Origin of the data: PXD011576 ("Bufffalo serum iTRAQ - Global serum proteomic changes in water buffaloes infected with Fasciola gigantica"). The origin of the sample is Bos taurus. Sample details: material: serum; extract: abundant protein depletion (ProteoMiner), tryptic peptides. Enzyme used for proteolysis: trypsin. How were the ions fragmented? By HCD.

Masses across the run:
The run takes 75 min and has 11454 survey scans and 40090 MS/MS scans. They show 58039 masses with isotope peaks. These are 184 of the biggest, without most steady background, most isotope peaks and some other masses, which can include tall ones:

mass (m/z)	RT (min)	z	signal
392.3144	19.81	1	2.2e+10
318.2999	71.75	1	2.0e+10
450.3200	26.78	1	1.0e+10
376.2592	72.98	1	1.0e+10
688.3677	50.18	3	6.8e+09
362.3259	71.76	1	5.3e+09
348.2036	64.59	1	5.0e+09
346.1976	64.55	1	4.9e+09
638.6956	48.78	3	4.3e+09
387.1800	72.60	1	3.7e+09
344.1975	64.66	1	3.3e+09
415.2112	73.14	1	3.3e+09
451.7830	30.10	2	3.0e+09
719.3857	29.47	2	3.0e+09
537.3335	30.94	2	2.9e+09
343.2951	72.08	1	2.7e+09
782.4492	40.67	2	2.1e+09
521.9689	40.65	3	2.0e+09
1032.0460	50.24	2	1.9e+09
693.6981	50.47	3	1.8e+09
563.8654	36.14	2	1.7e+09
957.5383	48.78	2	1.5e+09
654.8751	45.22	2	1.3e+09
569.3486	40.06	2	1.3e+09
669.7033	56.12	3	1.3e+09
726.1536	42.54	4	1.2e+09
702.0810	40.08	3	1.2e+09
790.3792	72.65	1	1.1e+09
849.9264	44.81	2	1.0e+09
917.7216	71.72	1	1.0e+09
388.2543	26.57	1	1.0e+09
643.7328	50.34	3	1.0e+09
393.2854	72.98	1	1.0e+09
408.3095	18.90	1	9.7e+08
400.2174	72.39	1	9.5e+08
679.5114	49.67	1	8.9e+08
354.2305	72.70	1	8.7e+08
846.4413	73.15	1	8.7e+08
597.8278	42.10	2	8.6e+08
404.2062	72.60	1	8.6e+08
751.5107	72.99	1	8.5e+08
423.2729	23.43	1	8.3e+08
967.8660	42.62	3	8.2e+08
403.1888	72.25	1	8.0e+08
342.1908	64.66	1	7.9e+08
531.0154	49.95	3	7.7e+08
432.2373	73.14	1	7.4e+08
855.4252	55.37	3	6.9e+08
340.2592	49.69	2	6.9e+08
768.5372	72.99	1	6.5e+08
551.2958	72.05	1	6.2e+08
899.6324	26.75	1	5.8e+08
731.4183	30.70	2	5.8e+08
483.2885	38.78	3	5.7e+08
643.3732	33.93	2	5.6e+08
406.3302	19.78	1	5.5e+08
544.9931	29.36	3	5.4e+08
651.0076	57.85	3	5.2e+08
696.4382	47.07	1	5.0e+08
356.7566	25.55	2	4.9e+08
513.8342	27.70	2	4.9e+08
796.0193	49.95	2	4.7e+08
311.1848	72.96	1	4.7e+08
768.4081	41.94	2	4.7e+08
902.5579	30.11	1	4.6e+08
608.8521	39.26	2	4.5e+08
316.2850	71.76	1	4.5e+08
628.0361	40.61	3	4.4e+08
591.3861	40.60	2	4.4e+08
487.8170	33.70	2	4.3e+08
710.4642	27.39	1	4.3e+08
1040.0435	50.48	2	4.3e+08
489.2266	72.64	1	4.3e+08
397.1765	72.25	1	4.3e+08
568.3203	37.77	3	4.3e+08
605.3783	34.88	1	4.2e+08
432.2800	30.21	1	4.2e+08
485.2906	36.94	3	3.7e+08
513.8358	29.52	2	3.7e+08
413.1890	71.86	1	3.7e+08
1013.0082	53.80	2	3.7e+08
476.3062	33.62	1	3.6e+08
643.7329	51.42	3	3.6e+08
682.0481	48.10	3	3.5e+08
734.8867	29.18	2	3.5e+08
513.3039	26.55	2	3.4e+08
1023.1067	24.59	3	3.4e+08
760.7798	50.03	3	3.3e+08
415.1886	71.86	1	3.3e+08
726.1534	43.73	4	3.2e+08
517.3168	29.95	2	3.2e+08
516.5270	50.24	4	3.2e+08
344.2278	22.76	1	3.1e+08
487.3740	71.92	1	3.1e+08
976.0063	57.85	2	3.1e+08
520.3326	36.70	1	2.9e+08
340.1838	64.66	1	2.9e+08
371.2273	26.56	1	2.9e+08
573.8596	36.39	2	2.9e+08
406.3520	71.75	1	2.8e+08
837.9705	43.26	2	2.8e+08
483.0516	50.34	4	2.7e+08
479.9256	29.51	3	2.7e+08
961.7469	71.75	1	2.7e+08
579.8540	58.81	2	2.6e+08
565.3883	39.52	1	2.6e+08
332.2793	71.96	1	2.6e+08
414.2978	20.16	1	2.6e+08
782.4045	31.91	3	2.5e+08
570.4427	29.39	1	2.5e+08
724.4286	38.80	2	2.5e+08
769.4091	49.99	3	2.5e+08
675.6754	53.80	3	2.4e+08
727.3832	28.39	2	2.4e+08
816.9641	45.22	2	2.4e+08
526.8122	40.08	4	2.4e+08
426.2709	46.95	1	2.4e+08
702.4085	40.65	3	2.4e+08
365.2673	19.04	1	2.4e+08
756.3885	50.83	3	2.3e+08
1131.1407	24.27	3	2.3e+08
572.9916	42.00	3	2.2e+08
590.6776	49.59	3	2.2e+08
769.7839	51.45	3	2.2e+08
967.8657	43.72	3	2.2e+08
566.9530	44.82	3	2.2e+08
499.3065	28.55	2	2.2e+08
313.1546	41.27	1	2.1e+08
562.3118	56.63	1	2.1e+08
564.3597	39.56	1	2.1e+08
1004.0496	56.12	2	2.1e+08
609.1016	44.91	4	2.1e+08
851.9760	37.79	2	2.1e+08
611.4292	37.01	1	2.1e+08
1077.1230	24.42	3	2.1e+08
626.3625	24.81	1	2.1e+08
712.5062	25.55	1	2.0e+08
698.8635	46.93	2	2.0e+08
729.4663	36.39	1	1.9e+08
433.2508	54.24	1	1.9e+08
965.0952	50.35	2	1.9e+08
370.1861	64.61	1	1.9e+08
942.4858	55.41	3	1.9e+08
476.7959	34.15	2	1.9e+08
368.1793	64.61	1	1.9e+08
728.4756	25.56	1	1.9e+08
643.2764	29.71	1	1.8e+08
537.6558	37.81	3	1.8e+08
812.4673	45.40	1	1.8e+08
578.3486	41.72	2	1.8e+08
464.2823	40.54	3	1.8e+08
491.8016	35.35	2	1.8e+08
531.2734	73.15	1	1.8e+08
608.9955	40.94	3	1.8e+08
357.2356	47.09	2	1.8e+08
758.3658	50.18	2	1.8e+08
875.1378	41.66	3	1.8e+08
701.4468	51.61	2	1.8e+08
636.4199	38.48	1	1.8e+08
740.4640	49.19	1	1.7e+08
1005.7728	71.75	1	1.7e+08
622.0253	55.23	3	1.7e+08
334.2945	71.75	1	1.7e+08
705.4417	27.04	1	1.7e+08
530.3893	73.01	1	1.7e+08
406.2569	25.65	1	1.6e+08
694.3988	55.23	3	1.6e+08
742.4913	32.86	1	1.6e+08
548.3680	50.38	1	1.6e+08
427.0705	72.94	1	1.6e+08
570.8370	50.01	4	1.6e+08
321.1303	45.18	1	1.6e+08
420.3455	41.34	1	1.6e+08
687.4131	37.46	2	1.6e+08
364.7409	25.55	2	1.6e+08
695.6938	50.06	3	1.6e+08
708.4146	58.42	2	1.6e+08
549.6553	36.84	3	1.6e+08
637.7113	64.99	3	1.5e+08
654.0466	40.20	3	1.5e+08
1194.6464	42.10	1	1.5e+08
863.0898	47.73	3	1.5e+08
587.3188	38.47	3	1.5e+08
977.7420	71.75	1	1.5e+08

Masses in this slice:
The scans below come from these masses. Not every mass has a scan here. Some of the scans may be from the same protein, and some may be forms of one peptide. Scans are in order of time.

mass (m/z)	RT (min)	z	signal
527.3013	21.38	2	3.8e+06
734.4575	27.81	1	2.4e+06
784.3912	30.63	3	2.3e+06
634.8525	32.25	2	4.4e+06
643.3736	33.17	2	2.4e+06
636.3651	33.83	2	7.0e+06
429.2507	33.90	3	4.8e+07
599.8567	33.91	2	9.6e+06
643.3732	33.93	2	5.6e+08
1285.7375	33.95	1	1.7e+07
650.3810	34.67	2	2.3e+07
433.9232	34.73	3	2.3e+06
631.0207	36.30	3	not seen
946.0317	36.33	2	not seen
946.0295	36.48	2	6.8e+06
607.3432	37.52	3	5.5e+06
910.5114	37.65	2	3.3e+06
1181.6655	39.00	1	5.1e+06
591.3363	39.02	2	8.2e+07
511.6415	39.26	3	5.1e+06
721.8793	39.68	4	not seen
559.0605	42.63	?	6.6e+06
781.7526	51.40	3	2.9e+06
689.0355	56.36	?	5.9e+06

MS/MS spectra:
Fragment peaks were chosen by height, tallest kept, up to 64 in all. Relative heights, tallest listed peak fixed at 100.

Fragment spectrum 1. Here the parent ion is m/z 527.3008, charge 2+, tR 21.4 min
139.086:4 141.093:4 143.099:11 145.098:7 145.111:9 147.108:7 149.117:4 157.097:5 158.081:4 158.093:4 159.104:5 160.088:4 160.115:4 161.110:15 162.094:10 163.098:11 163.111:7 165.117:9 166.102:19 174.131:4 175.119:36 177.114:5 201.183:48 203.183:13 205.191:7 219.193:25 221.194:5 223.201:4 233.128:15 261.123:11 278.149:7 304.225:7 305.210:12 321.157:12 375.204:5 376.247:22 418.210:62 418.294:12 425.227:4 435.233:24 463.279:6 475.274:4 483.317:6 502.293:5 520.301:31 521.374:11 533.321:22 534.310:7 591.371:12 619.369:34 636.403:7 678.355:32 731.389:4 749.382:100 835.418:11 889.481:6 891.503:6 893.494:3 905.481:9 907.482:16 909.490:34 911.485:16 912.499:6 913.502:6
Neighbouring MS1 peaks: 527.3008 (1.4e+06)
Call: [iTRAQ8plex]-ASGVPYR
Probability correct: 95%
From: a variant or close relative of Ig-like domain-containing protein (A6H7J7, Bos taurus)
Annotated peaks: y1-NH3 = 158.093; y1 = 175.119; tag ion = 305.210; y2-NH3 = 321.157; b1 = 376.247; y3-NH3 = 418.210; y3 = 435.233; b2 = 463.279; b3-H2O = 502.293; b3 = 520.301; a4 = 591.371; b4 = 619.369; y6 = 678.355

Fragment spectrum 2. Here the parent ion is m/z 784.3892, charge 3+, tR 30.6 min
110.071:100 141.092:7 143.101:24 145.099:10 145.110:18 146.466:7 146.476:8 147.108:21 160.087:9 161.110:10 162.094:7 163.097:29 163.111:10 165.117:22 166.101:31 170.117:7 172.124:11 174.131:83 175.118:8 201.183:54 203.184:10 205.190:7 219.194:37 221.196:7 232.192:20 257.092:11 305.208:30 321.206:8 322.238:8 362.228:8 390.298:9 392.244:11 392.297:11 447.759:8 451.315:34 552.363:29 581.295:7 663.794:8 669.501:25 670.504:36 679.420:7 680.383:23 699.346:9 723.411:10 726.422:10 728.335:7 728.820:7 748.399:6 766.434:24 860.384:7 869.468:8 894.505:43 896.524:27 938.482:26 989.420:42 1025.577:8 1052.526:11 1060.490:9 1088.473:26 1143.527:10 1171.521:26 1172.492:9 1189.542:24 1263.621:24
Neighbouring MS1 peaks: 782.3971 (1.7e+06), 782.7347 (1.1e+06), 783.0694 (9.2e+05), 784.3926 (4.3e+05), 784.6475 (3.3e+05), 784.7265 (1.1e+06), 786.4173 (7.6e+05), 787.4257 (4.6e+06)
Call: [+304.2054]-GSYSC[+58.0055]EVTHEGSTVTK[+304.2054]
Probability correct: 90%
From: Ig-like domain-containing protein (A6H7J7, Bos taurus)
Annotated peaks: imm. H = 110.071; tag ion = 305.208; b1 = 362.228; y1 = 451.315; y2 = 552.363; b9^2+ = 663.794; b4 = 699.346; b10^2+ = 728.335; b5 = 860.384; y6 = 896.524; b6 = 989.420; y7 = 1025.577; a7 = 1060.490; b7 = 1088.473; b8-H2O = 1171.521; b8 = 1189.542

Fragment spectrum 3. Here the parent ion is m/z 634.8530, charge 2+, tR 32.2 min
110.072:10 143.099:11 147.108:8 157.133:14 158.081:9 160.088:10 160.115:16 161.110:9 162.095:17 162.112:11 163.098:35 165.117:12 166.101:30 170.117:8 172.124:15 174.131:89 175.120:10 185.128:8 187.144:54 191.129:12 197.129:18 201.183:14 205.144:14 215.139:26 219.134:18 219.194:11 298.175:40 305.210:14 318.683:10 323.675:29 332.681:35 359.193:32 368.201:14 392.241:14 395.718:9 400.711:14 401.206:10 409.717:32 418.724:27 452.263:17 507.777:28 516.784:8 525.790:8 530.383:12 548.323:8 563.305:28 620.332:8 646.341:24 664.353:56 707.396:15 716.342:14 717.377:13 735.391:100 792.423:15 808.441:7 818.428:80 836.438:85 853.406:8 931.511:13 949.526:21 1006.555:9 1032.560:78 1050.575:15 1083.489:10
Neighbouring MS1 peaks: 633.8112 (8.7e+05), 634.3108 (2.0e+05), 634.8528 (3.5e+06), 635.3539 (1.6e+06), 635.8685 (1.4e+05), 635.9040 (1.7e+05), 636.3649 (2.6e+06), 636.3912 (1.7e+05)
Call: [iTRAQ8plex]-SGNTATLTIS
Probability correct: 99%
From: a variant or close relative of Ig-like domain-containing protein (A6H7J7, Bos taurus)
Annotated peaks: y2 = 219.134; tag ion = 305.210; b1 = 392.241; b3 = 563.305; b4-H2O = 646.341; b4 = 664.353; a5 = 707.396; b5-H2O = 717.377; b5 = 735.391; a6 = 808.441; b6-H2O = 818.428; b6 = 836.438; b7-H2O = 931.511; b7 = 949.526; b8-H2O = 1032.560; b8 = 1050.575

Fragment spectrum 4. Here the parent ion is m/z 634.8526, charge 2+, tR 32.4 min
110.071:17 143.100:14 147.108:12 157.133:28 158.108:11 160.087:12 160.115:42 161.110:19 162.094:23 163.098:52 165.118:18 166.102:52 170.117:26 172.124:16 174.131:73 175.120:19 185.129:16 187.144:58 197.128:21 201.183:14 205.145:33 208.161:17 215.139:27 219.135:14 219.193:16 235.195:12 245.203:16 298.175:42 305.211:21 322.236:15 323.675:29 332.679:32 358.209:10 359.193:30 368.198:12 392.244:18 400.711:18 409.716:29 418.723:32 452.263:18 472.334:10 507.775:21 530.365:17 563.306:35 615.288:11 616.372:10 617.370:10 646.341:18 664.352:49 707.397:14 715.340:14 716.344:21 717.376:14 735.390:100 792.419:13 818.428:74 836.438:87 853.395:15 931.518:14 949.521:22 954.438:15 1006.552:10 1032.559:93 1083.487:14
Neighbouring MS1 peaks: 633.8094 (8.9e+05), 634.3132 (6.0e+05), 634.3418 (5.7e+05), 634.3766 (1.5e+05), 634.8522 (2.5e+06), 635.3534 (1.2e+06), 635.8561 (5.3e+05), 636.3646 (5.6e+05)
The same precursor as scan 3 and at about the same time. Shared peaks include that scan's b1, b3, b4, b5, b6, b7 and y2.
Call: [iTRAQ8plex]-SGNTATLTIS
Probability correct: 99%
From: a variant or close relative of Ig-like domain-containing protein (A6H7J7, Bos taurus)
Annotated peaks: y2 = 219.135; tag ion = 305.211; b1 = 392.244; b3 = 563.306; b4-H2O = 646.341; b4 = 664.352; a5 = 707.397; b5-H2O = 717.376; b5 = 735.390; b6-H2O = 818.428; b6 = 836.438; b7-H2O = 931.518; b7 = 949.521; b8-H2O = 1032.559

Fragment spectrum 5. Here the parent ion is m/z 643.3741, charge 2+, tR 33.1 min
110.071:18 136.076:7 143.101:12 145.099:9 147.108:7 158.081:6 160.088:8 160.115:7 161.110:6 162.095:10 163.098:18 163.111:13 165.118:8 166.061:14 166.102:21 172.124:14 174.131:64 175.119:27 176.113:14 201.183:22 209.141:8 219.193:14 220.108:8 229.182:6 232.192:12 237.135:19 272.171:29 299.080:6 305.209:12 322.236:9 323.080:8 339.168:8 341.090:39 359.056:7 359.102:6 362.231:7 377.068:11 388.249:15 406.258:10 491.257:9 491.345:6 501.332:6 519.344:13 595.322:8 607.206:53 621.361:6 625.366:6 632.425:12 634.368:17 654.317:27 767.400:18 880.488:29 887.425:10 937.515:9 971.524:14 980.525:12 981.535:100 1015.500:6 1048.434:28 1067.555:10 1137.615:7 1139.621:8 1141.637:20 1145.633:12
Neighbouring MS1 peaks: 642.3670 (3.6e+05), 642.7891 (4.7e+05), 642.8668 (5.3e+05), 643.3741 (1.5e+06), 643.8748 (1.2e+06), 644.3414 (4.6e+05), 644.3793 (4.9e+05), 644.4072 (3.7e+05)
Call: [iTRAQ8plex]-TLIYGATSR
Probability correct: 99%
From: a variant or close relative of Ig-like domain-containing protein (A6H7J7, Bos taurus)
Annotated peaks: imm. Y = 136.076; y1 = 175.119; b1 = 406.258; y5 = 491.257; a2 = 491.345; b2-H2O = 501.332; b2 = 519.344; b3 = 632.425; p-H2O^2+ = 634.368; y6 = 654.317; y7 = 767.400; y8 = 880.488

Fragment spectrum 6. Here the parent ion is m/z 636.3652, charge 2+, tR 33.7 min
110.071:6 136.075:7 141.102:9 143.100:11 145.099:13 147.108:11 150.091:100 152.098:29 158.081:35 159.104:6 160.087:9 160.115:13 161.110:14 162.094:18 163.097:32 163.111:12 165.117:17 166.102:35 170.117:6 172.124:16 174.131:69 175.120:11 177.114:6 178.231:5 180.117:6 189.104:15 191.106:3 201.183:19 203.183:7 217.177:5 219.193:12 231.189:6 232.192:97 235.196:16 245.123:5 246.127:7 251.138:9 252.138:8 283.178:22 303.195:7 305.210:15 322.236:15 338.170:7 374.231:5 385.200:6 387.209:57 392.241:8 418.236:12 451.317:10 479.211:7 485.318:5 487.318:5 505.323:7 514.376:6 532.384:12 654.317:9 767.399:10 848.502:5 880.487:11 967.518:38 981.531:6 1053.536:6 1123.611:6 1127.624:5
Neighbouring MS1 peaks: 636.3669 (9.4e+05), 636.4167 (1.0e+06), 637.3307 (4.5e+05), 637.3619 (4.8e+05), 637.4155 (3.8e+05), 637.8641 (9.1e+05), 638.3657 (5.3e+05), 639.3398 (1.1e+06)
Call: [iTRAQ8plex]-SLIYGATSR
Probability correct: 90%
From: a variant or close relative of Ig-like domain-containing protein (A6H7J7, Bos taurus)
Annotated peaks: imm. Y = 136.075; y1 = 175.120; y2-NH3 = 245.123; y5^2+ = 246.127; tag ion = 305.210; b1 = 392.241; b2-H2O = 487.318; b2 = 505.323; y6 = 654.317; y7 = 767.399; y8 = 880.487

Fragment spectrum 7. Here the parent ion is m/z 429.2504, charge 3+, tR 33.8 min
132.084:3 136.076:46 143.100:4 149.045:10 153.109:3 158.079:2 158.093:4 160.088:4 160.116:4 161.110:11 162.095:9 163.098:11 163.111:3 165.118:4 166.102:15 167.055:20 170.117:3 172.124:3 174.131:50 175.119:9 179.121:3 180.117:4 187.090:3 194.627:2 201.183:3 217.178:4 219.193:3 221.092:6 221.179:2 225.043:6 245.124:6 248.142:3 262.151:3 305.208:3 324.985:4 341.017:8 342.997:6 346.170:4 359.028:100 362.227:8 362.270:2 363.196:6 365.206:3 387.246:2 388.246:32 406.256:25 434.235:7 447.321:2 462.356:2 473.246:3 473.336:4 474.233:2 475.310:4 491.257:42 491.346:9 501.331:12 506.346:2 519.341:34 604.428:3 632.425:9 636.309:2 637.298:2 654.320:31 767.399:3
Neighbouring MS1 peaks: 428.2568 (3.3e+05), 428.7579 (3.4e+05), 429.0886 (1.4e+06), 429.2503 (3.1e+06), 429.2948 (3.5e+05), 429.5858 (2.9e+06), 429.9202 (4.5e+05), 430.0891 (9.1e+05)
Same neutral mass as scan 5, in a different charge state. Recurring here: that scan's b1, b2, b3, y1, y5, y6 and y7.
Call: [iTRAQ8plex]-TLIYGATSR
Probability correct: 99%
From: a variant or close relative of Ig-like domain-containing protein (A6H7J7, Bos taurus)
Annotated peaks: imm. Y = 136.076; y1-NH3 = 158.093; y1 = 175.119; int(YG) = 221.092; y2-NH3 = 245.124; y2 = 262.151; y3-NH3 = 346.170; y3 = 363.196; b1 = 406.256; y4 = 434.235; y5-H2O = 473.246; y5-NH3 = 474.233; y5 = 491.257; a2 = 491.346; b2-H2O = 501.331; b2 = 519.341; a3 = 604.428; b3 = 632.425; y6-H2O = 636.309; y6-NH3 = 637.298; y6 = 654.320; y7 = 767.399

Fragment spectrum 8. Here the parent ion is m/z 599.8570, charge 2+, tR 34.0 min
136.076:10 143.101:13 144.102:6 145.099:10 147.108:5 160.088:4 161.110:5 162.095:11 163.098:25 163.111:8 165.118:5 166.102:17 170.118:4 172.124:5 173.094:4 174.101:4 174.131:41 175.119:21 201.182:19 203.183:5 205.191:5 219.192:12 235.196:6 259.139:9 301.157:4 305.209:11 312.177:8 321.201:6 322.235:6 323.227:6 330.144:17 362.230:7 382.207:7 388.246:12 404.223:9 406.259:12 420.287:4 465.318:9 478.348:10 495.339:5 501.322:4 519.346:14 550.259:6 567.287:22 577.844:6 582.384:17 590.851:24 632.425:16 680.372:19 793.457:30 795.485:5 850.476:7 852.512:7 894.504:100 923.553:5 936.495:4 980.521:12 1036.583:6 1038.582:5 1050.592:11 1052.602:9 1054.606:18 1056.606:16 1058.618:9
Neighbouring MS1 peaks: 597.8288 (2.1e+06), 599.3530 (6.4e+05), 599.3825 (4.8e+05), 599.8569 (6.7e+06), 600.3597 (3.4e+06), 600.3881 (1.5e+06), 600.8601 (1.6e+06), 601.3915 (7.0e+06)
Call: [iTRAQ8plex]-TLIYGATR
Probability correct: 99%
From: a variant or close relative of Ig-like domain-containing protein (A6H7J7, Bos taurus)
Annotated peaks: imm. Y = 136.076; y1 = 175.119; y2-NH3 = 259.139; y4 = 404.223; b1 = 406.259; b2 = 519.346; y5-NH3 = 550.259; y5 = 567.287; p-H2O^2+ = 590.851; b3 = 632.425; y6 = 680.372; y7 = 793.457; b4 = 795.485; b5 = 852.512; b6 = 923.553

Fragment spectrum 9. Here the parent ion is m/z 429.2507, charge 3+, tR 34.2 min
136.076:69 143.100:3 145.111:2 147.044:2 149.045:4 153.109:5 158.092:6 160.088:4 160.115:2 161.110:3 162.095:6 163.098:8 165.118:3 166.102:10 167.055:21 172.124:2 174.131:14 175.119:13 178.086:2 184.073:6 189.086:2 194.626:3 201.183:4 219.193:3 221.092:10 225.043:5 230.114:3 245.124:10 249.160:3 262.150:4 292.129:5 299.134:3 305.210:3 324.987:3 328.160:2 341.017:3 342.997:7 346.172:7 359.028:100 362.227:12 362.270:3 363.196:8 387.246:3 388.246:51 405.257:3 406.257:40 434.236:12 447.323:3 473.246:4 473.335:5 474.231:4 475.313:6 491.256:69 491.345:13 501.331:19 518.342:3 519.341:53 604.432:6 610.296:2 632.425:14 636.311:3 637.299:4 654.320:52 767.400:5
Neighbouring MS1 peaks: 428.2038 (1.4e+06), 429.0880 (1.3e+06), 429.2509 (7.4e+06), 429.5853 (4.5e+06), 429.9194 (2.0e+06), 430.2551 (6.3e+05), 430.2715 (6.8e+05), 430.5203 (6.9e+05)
Same precursor as scan 7 and at about the same time. Shared peaks include scan 7's b3, y1, y2, y3, y4, y5, y6 and y7.
Call: [iTRAQ8plex]-TLIYGATSR
Probability correct: 99%
From: a variant or close relative of Ig-like domain-containing protein (A6H7J7, Bos taurus)
Annotated peaks: imm. Y = 136.076; y1-NH3 = 158.092; y1 = 175.119; int(TS) = 189.086; int(YG) = 221.092; int(GAT) = 230.114; y2-NH3 = 245.124; y2 = 262.150; int(YGA) = 292.129; tag ion = 305.210; y3-NH3 = 346.172; y3 = 363.196; b1 = 406.257; y4 = 434.236; y5-H2O = 473.246; y5-NH3 = 474.231; y5 = 491.256; a2 = 491.345; b2-H2O = 501.331; b2 = 519.341; a3 = 604.432; b3 = 632.425; y6-H2O = 636.311; y6-NH3 = 637.299; y6 = 654.320; y7 = 767.400

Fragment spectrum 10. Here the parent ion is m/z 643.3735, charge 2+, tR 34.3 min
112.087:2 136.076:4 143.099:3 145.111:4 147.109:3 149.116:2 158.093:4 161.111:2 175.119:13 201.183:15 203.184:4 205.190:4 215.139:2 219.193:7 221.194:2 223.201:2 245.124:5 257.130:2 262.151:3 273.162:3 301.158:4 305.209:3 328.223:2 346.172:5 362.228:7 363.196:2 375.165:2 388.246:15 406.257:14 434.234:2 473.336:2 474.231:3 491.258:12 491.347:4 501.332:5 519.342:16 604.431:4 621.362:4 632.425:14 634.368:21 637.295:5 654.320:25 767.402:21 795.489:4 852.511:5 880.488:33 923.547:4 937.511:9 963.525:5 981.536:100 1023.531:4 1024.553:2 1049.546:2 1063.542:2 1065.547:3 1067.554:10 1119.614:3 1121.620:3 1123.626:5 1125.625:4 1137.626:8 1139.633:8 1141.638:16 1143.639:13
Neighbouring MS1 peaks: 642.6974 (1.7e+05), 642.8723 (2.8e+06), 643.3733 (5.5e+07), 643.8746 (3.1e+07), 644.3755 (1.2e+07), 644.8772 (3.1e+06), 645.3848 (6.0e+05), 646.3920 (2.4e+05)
Same precursor as scan 5. Shared peaks include that scan's b1, b2, b3, y1, y5, y6, y7 and y8.
Call: [iTRAQ8plex]-TLIYGATSR
Probability correct: 99%
From: a variant or close relative of Ig-like domain-containing protein (A6H7J7, Bos taurus)
Annotated peaks: imm. R-NH3 = 112.087; imm. Y = 136.076; y1-NH3 = 158.093; y1 = 175.119; y2-NH3 = 245.124; y2 = 262.151; tag ion = 305.209; y3-NH3 = 346.172; y3 = 363.196; b1 = 406.257; y4 = 434.234; y5-NH3 = 474.231; y5 = 491.258; a2 = 491.347; b2-H2O = 501.332; b2 = 519.342; a3 = 604.431; b3 = 632.425; p-H2O^2+ = 634.368; y6-NH3 = 637.295; y6 = 654.320; y7 = 767.402; b4 = 795.489; b5 = 852.511; y8 = 880.488; b6 = 923.547

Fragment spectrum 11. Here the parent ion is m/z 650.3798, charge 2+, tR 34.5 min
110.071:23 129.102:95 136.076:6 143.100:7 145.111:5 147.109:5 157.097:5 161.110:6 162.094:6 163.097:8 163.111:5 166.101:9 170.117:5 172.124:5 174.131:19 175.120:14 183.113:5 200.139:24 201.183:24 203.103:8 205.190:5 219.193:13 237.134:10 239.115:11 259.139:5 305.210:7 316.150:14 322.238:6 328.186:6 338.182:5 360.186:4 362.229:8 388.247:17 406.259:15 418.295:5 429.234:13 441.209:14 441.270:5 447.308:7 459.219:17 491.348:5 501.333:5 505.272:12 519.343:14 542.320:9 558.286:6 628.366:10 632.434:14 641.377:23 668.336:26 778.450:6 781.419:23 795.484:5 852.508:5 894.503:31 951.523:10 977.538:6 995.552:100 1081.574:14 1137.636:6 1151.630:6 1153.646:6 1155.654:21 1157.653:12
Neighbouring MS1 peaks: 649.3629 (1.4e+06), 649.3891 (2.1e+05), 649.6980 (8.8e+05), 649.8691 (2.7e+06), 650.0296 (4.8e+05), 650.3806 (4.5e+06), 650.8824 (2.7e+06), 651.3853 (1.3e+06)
Call: [iTRAQ8plex]-TLIYAATSR
Probability correct: 95%
From: a variant or close relative of Ig-like domain-containing protein (A6H7J7, Bos taurus)
Annotated peaks: imm. Y = 136.076; y1 = 175.120; tag ion = 305.210; b1 = 406.259; a2 = 491.348; b2-H2O = 501.333; y5 = 505.272; b2 = 519.343; b3 = 632.434; p-H2O^2+ = 641.377; y6 = 668.336; y7 = 781.419; b4 = 795.484; y8 = 894.503

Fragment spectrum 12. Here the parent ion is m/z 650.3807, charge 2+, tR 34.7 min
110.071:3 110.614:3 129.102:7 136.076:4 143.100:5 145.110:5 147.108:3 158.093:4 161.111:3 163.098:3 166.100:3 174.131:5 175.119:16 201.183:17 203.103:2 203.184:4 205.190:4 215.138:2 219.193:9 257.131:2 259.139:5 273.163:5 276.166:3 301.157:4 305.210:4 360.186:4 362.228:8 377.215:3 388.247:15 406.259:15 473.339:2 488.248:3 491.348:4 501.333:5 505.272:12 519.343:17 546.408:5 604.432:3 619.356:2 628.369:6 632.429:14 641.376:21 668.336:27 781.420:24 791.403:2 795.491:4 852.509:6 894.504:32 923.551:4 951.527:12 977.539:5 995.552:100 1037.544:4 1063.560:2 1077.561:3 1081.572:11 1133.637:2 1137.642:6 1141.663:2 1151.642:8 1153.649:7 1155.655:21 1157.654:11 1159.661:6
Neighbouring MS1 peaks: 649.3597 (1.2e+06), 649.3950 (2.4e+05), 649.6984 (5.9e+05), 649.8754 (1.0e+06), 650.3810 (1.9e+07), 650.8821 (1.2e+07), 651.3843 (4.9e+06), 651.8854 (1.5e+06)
The same precursor as scan 11 and at about the same time. Shared peaks include scan 11's b2, b3, b4, y1, y5, y6, y7 and y8.
Call: [iTRAQ8plex]-TLIYAATSR
Probability correct: 95%
From: a variant or close relative of Ig-like domain-containing protein (A6H7J7, Bos taurus)
Annotated peaks: imm. Y = 136.076; y1-NH3 = 158.093; y1 = 175.119; tag ion = 305.210; b1 = 406.259; y5-NH3 = 488.248; a2 = 491.348; b2-H2O = 501.333; y5 = 505.272; b2 = 519.343; a3 = 604.432; b3 = 632.429; p-H2O^2+ = 641.376; y6 = 668.336; y7 = 781.420; b4 = 795.491; y8 = 894.504

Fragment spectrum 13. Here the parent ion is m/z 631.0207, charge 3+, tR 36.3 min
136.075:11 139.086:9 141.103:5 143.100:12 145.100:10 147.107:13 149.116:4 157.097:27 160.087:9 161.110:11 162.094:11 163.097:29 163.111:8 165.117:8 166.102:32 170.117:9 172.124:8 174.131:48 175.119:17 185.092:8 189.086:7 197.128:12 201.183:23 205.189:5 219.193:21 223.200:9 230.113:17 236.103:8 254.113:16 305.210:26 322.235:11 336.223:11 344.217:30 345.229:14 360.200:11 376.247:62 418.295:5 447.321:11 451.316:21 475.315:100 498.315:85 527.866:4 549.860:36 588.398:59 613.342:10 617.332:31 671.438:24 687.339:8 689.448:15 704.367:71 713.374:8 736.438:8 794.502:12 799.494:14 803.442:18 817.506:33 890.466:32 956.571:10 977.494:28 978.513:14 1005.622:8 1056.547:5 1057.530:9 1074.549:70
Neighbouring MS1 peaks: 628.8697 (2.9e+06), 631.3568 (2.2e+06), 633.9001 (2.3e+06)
Call: [iTRAQ8plex]-AVLTQPSSVSGSLGQR
Probability correct: 99%
From: Ig-like domain-containing protein (A6H7J7, Bos taurus)
Annotated peaks: int(PS-CO) = 157.097; y1 = 175.119; int(PS) = 185.092; int(TQ) = 230.113; tag ion = 305.210; y3 = 360.200; b1 = 376.247; a2 = 447.321; b2 = 475.315; b3 = 588.398; y6 = 617.332; b4-H2O = 671.438; y7-NH3 = 687.339; b4 = 689.448; y7 = 704.367; b5-H2O = 799.494; y8 = 803.442; b5 = 817.506; y9 = 890.466; y10 = 977.494; y11-H2O = 1056.547; y11-NH3 = 1057.530; y11 = 1074.549

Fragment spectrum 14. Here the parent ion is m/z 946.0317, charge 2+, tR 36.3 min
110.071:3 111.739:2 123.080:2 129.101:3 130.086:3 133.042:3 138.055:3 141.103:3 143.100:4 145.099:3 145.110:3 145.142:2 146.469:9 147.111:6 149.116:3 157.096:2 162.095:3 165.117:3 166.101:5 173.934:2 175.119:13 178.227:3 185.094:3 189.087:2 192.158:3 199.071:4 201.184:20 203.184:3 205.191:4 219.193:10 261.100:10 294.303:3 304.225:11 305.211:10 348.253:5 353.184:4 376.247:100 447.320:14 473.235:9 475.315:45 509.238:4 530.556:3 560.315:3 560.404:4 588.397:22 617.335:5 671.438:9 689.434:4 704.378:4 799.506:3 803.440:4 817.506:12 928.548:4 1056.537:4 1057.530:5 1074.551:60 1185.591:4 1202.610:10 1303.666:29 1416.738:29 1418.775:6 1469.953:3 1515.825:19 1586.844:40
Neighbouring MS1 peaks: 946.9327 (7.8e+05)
Same neutral mass as scan 13, in a different charge state and at about the same time. Recurring here: that scan's b1, b2, b3, b5, y1, y6, y8 and y11.
Call: [iTRAQ8plex]-AVLTQPSSVSGSLGQR
Probability correct: 99%
From: Ig-like domain-containing protein (A6H7J7, Bos taurus)
Annotated peaks: int(PS-CO) = 157.096; y1 = 175.119; int(PS) = 185.094; tag ion = 305.211; a1 = 348.253; b1 = 376.247; a2 = 447.320; b2 = 475.315; y5 = 560.315; a3 = 560.404; b3 = 588.397; y6 = 617.335; b4-H2O = 671.438; b5-H2O = 799.506; y8 = 803.440; b5 = 817.506; y11-H2O = 1056.537; y11-NH3 = 1057.530; y11 = 1074.551; y12-NH3 = 1185.591; y12 = 1202.610; y13 = 1303.666; y14 = 1416.738; b12 = 1418.775; y15 = 1515.825

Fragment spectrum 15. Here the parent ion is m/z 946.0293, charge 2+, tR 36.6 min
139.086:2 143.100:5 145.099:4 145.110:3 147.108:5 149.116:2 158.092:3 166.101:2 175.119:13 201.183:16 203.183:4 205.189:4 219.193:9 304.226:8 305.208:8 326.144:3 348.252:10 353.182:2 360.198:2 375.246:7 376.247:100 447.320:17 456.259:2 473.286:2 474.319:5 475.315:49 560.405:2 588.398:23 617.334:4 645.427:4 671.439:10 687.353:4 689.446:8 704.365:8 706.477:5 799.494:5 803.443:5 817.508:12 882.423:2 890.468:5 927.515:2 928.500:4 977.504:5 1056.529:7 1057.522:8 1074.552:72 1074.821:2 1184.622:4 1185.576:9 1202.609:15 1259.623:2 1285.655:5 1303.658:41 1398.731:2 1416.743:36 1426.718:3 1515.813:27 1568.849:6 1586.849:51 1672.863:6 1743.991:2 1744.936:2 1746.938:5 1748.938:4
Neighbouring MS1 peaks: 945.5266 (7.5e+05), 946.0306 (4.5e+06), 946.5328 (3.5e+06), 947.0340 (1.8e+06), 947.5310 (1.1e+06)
Same neutral mass as scan 13, in a different charge state and at about the same time. Shared peaks include scan 13's y1, y3, y6, y7, y8, y9, y10 and y11.
Call: [iTRAQ8plex]-AVLTQPSSVSGSLGQR
Probability correct: 99%
From: Ig-like domain-containing protein (A6H7J7, Bos taurus)
Annotated peaks: y1-NH3 = 158.092; y1 = 175.119; a1 = 348.252; y3 = 360.198; b1 = 376.247; a2 = 447.320; y4-NH3 = 456.259; y4 = 473.286; b2 = 475.315; a3 = 560.405; b3 = 588.398; y6 = 617.334; b4-H2O = 671.439; y7-NH3 = 687.353; b4 = 689.446; y7 = 704.365; b5-H2O = 799.494; y8 = 803.443; b5 = 817.508; y9 = 890.468; y10 = 977.504; y11-H2O = 1056.529; y11-NH3 = 1057.522; y11 = 1074.552; y12-NH3 = 1185.576; y12 = 1202.609; y13-H2O = 1285.655; y13 = 1303.658; y14-H2O = 1398.731; y14 = 1416.743; y15 = 1515.813

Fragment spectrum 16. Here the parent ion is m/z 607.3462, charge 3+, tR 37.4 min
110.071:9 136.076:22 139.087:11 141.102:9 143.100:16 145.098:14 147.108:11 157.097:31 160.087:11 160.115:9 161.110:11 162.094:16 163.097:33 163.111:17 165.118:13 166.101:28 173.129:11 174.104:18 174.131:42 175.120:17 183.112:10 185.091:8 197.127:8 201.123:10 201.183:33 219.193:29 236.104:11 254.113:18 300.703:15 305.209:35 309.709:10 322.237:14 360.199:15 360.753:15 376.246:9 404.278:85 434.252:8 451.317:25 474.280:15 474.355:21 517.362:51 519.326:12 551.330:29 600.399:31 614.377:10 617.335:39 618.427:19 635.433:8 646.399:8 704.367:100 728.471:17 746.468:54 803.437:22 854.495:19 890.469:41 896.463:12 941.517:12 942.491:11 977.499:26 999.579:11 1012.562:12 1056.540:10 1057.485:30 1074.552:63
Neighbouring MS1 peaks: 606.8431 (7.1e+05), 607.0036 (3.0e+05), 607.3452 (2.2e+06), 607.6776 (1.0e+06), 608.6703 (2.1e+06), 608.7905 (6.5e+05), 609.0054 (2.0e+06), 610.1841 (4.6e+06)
Compared with scan 13, the neutral mass is about 71.02 Da lighter. The peaks in common include that scan's y1, y3, y6, y7, y8, y9, y10 and y11. Shifted by that mass: that scan's b3 to 517.362 (b2 here), b5 to 746.468 (b4 here).
Call: [iTRAQ8plex]-VLTQPSSVSGSLGQR
Probability correct: 99%
From: Ig-like domain-containing protein (A6H7J7, Bos taurus)
Annotated peaks: int(PS-CO) = 157.097; int(SL-CO) = 173.129; y1 = 175.120; int(SL-H2O) = 183.112; int(PS) = 185.091; int(SL) = 201.123; tag ion = 305.209; y3 = 360.199; b1 = 404.278; b2 = 517.362; b3-H2O = 600.399; y6 = 617.335; y7 = 704.367; b4 = 746.468; y8 = 803.437; y9 = 890.469; y10 = 977.499; b7-H2O = 999.579; y11-H2O = 1056.540; y11 = 1074.552

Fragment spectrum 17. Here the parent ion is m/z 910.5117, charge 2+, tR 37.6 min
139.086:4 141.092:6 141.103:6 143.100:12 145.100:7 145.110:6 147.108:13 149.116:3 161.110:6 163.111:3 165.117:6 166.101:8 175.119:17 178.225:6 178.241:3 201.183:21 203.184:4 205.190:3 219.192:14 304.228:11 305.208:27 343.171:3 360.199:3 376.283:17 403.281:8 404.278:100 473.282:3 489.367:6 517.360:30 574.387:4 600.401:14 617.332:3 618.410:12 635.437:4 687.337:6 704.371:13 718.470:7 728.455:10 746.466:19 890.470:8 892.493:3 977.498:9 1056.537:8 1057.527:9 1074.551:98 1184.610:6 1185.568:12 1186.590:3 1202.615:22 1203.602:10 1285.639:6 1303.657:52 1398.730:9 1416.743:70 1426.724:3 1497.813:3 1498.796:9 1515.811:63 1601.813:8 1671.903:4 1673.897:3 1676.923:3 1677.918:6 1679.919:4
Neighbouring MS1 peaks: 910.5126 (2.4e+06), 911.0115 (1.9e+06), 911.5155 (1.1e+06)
Same neutral mass as scan 16, in a different charge state and at about the same time. The peaks in common include scan 16's b4, y1, y3, y6, y7, y9, y10 and y11.
Call: [iTRAQ8plex]-VLTQPSSVSGSLGQR
Probability correct: 99%
From: Ig-like domain-containing protein (A6H7J7, Bos taurus)
Annotated peaks: y1 = 175.119; y3-NH3 = 343.171; y3 = 360.199; a1 = 376.283; b1 = 404.278; y4 = 473.282; a2 = 489.367; b2 = 517.360; b3-H2O = 600.401; y6 = 617.332; b3 = 618.410; y7-NH3 = 687.337; y7 = 704.371; a4 = 718.470; b4-H2O = 728.455; b4 = 746.466; y9 = 890.470; y10 = 977.498; y11-H2O = 1056.537; y11-NH3 = 1057.527; y11 = 1074.551; y12-H2O = 1184.610; y12-NH3 = 1185.568; y12 = 1202.615; y13-H2O = 1285.639; y13 = 1303.657; y14-H2O = 1398.730; y14 = 1416.743

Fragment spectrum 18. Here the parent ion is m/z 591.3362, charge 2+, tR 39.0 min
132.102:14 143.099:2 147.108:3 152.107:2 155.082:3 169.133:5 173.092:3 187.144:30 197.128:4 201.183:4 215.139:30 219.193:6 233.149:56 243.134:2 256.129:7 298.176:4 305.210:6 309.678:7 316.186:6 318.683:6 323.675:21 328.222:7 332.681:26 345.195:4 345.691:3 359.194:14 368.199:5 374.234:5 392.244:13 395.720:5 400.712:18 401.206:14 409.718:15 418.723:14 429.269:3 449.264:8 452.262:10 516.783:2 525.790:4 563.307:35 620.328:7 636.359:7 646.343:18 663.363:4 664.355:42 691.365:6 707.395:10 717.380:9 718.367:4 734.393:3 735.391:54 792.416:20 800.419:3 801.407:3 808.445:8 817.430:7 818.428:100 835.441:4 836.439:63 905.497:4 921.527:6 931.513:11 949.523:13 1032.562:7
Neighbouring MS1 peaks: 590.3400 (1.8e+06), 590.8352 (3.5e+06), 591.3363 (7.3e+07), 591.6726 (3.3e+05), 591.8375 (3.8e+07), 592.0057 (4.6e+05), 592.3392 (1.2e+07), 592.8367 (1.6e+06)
Compared with scan 4, this peptide measures about 87.03 Da lighter. Recurring here: that scan's b1, b3, b4, b5, b6 and b7. Shifted by that mass: scan 4's y2 to 132.102 (y1 here).
Call: [iTRAQ8plex]-SGNTATLTI
Probability correct: 99%
From: Ig-like domain-containing protein (A6H7J7, Bos taurus)
Annotated peaks: y1 = 132.102; int(TA-H2O) = 155.082; int(TA) = 173.092; y2-H2O = 215.139; y2 = 233.149; int(TLT-H2O) = 298.176; tag ion = 305.210; int(TLT) = 316.186; y3-H2O = 328.222; b1 = 392.244; y4-H2O = 429.269; b2 = 449.264; b3 = 563.307; a4 = 636.359; b4-H2O = 646.343; b4 = 664.355; a5 = 707.395; b5-H2O = 717.380; b5-NH3 = 718.367; b5 = 735.391; a6 = 808.445; b6-H2O = 818.428; b6 = 836.439; a7 = 921.527; b7-H2O = 931.513; b7 = 949.523; b8-H2O = 1032.562

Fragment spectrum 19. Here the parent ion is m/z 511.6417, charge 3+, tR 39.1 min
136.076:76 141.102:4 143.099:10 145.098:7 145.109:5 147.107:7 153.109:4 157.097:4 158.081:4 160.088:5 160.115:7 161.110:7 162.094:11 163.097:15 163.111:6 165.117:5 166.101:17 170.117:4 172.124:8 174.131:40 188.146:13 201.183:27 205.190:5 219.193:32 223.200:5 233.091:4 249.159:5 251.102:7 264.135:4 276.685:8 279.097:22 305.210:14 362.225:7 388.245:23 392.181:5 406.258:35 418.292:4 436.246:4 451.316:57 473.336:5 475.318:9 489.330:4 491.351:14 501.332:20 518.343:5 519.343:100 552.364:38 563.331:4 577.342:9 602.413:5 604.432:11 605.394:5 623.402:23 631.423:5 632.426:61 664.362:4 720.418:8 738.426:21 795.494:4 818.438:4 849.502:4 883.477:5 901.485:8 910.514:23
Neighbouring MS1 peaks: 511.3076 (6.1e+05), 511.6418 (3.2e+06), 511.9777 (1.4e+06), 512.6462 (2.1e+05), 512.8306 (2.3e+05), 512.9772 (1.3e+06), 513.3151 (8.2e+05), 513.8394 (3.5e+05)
Call: no confident match

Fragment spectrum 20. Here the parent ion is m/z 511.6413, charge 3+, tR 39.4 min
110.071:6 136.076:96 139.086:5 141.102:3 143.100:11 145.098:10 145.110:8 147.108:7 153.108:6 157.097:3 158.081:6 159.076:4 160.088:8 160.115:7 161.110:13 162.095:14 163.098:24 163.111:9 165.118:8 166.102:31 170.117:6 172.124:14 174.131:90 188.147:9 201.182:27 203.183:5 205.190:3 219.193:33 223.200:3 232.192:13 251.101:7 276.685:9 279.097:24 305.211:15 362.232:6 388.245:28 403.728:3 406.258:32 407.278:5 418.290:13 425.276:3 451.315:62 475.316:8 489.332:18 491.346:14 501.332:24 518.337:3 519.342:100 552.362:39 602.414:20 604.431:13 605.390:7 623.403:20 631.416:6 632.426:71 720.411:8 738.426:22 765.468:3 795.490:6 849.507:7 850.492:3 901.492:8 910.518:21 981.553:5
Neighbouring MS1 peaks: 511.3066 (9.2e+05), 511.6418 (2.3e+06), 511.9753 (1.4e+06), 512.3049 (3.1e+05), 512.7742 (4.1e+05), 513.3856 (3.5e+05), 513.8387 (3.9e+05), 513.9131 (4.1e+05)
Call: none found

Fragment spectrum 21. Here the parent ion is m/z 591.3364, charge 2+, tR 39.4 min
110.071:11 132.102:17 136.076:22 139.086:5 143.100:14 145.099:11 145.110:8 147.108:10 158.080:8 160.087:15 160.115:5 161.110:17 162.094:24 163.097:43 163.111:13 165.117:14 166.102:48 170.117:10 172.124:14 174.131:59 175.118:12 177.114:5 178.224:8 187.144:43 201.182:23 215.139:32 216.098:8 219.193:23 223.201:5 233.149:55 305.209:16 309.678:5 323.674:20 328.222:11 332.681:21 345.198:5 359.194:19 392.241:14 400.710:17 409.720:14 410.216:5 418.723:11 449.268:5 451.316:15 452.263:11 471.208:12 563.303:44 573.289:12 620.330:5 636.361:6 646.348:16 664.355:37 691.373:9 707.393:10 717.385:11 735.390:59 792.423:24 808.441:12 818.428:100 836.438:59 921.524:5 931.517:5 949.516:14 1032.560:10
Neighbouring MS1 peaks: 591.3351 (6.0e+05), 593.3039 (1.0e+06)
Same precursor as scan 18 and at about the same time. Recurring here: that scan's b2, b3, b4, b5, b6, b7, y1 and y2.
Call: [iTRAQ8plex]-SGNTATLTI
Probability correct: 99%
From: Ig-like domain-containing protein (A6H7J7, Bos taurus)
Annotated peaks: y1 = 132.102; y2-H2O = 215.139; int(NT) = 216.098; y2 = 233.149; tag ion = 305.209; y3-H2O = 328.222; b1 = 392.241; b2 = 449.268; b3 = 563.303; a4 = 636.361; b4-H2O = 646.348; b4 = 664.355; a5 = 707.393; b5-H2O = 717.385; b5 = 735.390; a6 = 808.441; b6-H2O = 818.428; b6 = 836.438; a7 = 921.524; b7-H2O = 931.517; b7 = 949.516; b8-H2O = 1032.560

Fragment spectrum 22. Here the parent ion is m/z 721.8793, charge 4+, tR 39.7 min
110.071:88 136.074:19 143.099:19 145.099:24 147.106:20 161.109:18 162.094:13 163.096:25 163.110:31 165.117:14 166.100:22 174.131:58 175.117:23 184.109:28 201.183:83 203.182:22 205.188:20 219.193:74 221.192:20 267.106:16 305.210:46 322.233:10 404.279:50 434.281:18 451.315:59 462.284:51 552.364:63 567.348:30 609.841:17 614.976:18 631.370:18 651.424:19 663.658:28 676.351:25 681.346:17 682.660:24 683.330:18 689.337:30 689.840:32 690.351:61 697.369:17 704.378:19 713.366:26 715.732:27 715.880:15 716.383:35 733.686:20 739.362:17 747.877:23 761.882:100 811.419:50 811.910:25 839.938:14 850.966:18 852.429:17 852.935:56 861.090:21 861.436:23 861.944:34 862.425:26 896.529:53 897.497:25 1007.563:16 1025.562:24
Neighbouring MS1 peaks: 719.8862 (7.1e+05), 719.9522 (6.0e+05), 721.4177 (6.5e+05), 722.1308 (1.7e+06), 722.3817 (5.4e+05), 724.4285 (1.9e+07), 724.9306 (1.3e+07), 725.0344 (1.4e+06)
Call: [+304.2054]-SK[+304.2054]GSYSC[+58.0055]E[+14.0157]VTHEGSTVTK[+304.2054]
Probability correct: 40%
From: Ig-like domain-containing protein (A6H7J7, Bos taurus), if the peptide is right
Annotated peaks: imm. H = 110.071; imm. Y = 136.074; tag ion = 305.210; y1-NH3 = 434.281; y1 = 451.315; y2 = 552.364; b6^2+ = 609.841; y3 = 651.424; b12^3+ = 663.658; b7-H2O^2+ = 681.346; b13^3+ = 682.660; b7^2+ = 690.351; b8^2+ = 761.882; b9^2+ = 811.419; b10-H2O^2+ = 852.935; b10^2+ = 861.944; y6 = 896.529; y7-H2O = 1007.563; y7 = 1025.562

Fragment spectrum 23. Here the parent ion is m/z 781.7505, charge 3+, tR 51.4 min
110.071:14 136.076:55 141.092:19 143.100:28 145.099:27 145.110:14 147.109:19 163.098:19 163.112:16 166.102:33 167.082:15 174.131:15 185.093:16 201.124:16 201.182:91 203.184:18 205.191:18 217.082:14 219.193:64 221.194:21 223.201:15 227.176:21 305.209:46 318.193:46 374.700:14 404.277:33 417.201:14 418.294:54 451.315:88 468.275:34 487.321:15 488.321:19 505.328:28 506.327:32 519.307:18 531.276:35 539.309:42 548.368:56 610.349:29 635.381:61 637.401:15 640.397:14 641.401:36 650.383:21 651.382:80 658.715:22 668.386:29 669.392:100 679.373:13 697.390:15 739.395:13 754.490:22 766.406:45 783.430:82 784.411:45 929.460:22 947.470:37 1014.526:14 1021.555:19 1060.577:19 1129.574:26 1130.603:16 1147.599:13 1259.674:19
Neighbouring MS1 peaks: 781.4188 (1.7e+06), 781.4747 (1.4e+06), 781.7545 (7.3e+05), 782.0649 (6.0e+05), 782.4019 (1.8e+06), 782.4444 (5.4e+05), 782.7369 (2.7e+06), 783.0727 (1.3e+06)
Call: no reliable match

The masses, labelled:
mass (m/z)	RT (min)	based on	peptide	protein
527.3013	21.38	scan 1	[iTRAQ8plex]-ASGVPYR	a variant or close relative of Ig-like domain-containing protein (A6H7J7)
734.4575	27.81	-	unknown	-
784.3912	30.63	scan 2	[+304.2054]-GSYSC[+58.0055]EVTHEGSTVTK[+304.2054]	Ig-like domain-containing protein (A6H7J7)
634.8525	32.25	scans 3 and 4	[iTRAQ8plex]-SGNTATLTIS	a variant or close relative of Ig-like domain-containing protein (A6H7J7)
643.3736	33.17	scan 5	[iTRAQ8plex]-TLIYGATSR	a variant or close relative of Ig-like domain-containing protein (A6H7J7)
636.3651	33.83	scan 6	[iTRAQ8plex]-SLIYGATSR	a variant or close relative of Ig-like domain-containing protein (A6H7J7)
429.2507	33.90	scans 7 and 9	[iTRAQ8plex]-TLIYGATSR	a variant or close relative of Ig-like domain-containing protein (A6H7J7)
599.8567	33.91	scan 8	[iTRAQ8plex]-TLIYGATR	a variant or close relative of Ig-like domain-containing protein (A6H7J7)
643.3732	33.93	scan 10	[iTRAQ8plex]-TLIYGATSR	a variant or close relative of Ig-like domain-containing protein (A6H7J7)
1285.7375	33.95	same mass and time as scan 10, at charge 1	[iTRAQ8plex]-TLIYGATSR	a variant or close relative of Ig-like domain-containing protein (A6H7J7)
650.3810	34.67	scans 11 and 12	[iTRAQ8plex]-TLIYAATSR	a variant or close relative of Ig-like domain-containing protein (A6H7J7)
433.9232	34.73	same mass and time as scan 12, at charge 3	[iTRAQ8plex]-TLIYAATSR	a variant or close relative of Ig-like domain-containing protein (A6H7J7)
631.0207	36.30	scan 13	[iTRAQ8plex]-AVLTQPSSVSGSLGQR	Ig-like domain-containing protein (A6H7J7)
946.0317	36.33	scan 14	[iTRAQ8plex]-AVLTQPSSVSGSLGQR	Ig-like domain-containing protein (A6H7J7)
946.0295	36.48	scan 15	[iTRAQ8plex]-AVLTQPSSVSGSLGQR	Ig-like domain-containing protein (A6H7J7)
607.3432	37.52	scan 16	[iTRAQ8plex]-VLTQPSSVSGSLGQR	Ig-like domain-containing protein (A6H7J7)
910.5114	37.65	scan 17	[iTRAQ8plex]-VLTQPSSVSGSLGQR	Ig-like domain-containing protein (A6H7J7)
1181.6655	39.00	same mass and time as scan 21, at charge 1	[iTRAQ8plex]-SGNTATLTI	Ig-like domain-containing protein (A6H7J7)
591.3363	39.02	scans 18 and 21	[iTRAQ8plex]-SGNTATLTI	Ig-like domain-containing protein (A6H7J7)
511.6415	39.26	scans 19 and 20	unknown	-
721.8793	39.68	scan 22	[+304.2054]-SK[+304.2054]GSYSC[+58.0055]E[+14.0157]VTHEGSTVTK[+304.2054] (only a guess)	Ig-like domain-containing protein (A6H7J7), if the peptide is right
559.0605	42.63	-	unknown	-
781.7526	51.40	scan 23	unknown	-
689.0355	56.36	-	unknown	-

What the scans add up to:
- Scans 1, 2, 3, 4, 5, 6, 7, 8, 9, 10, 11, 12, 13, 14, 15, 16, 17, 18 and 21: 10 peptides of Ig-like domain-containing protein (A6H7J7, Bos taurus) or of its close relatives. Scan 22 may belong here too.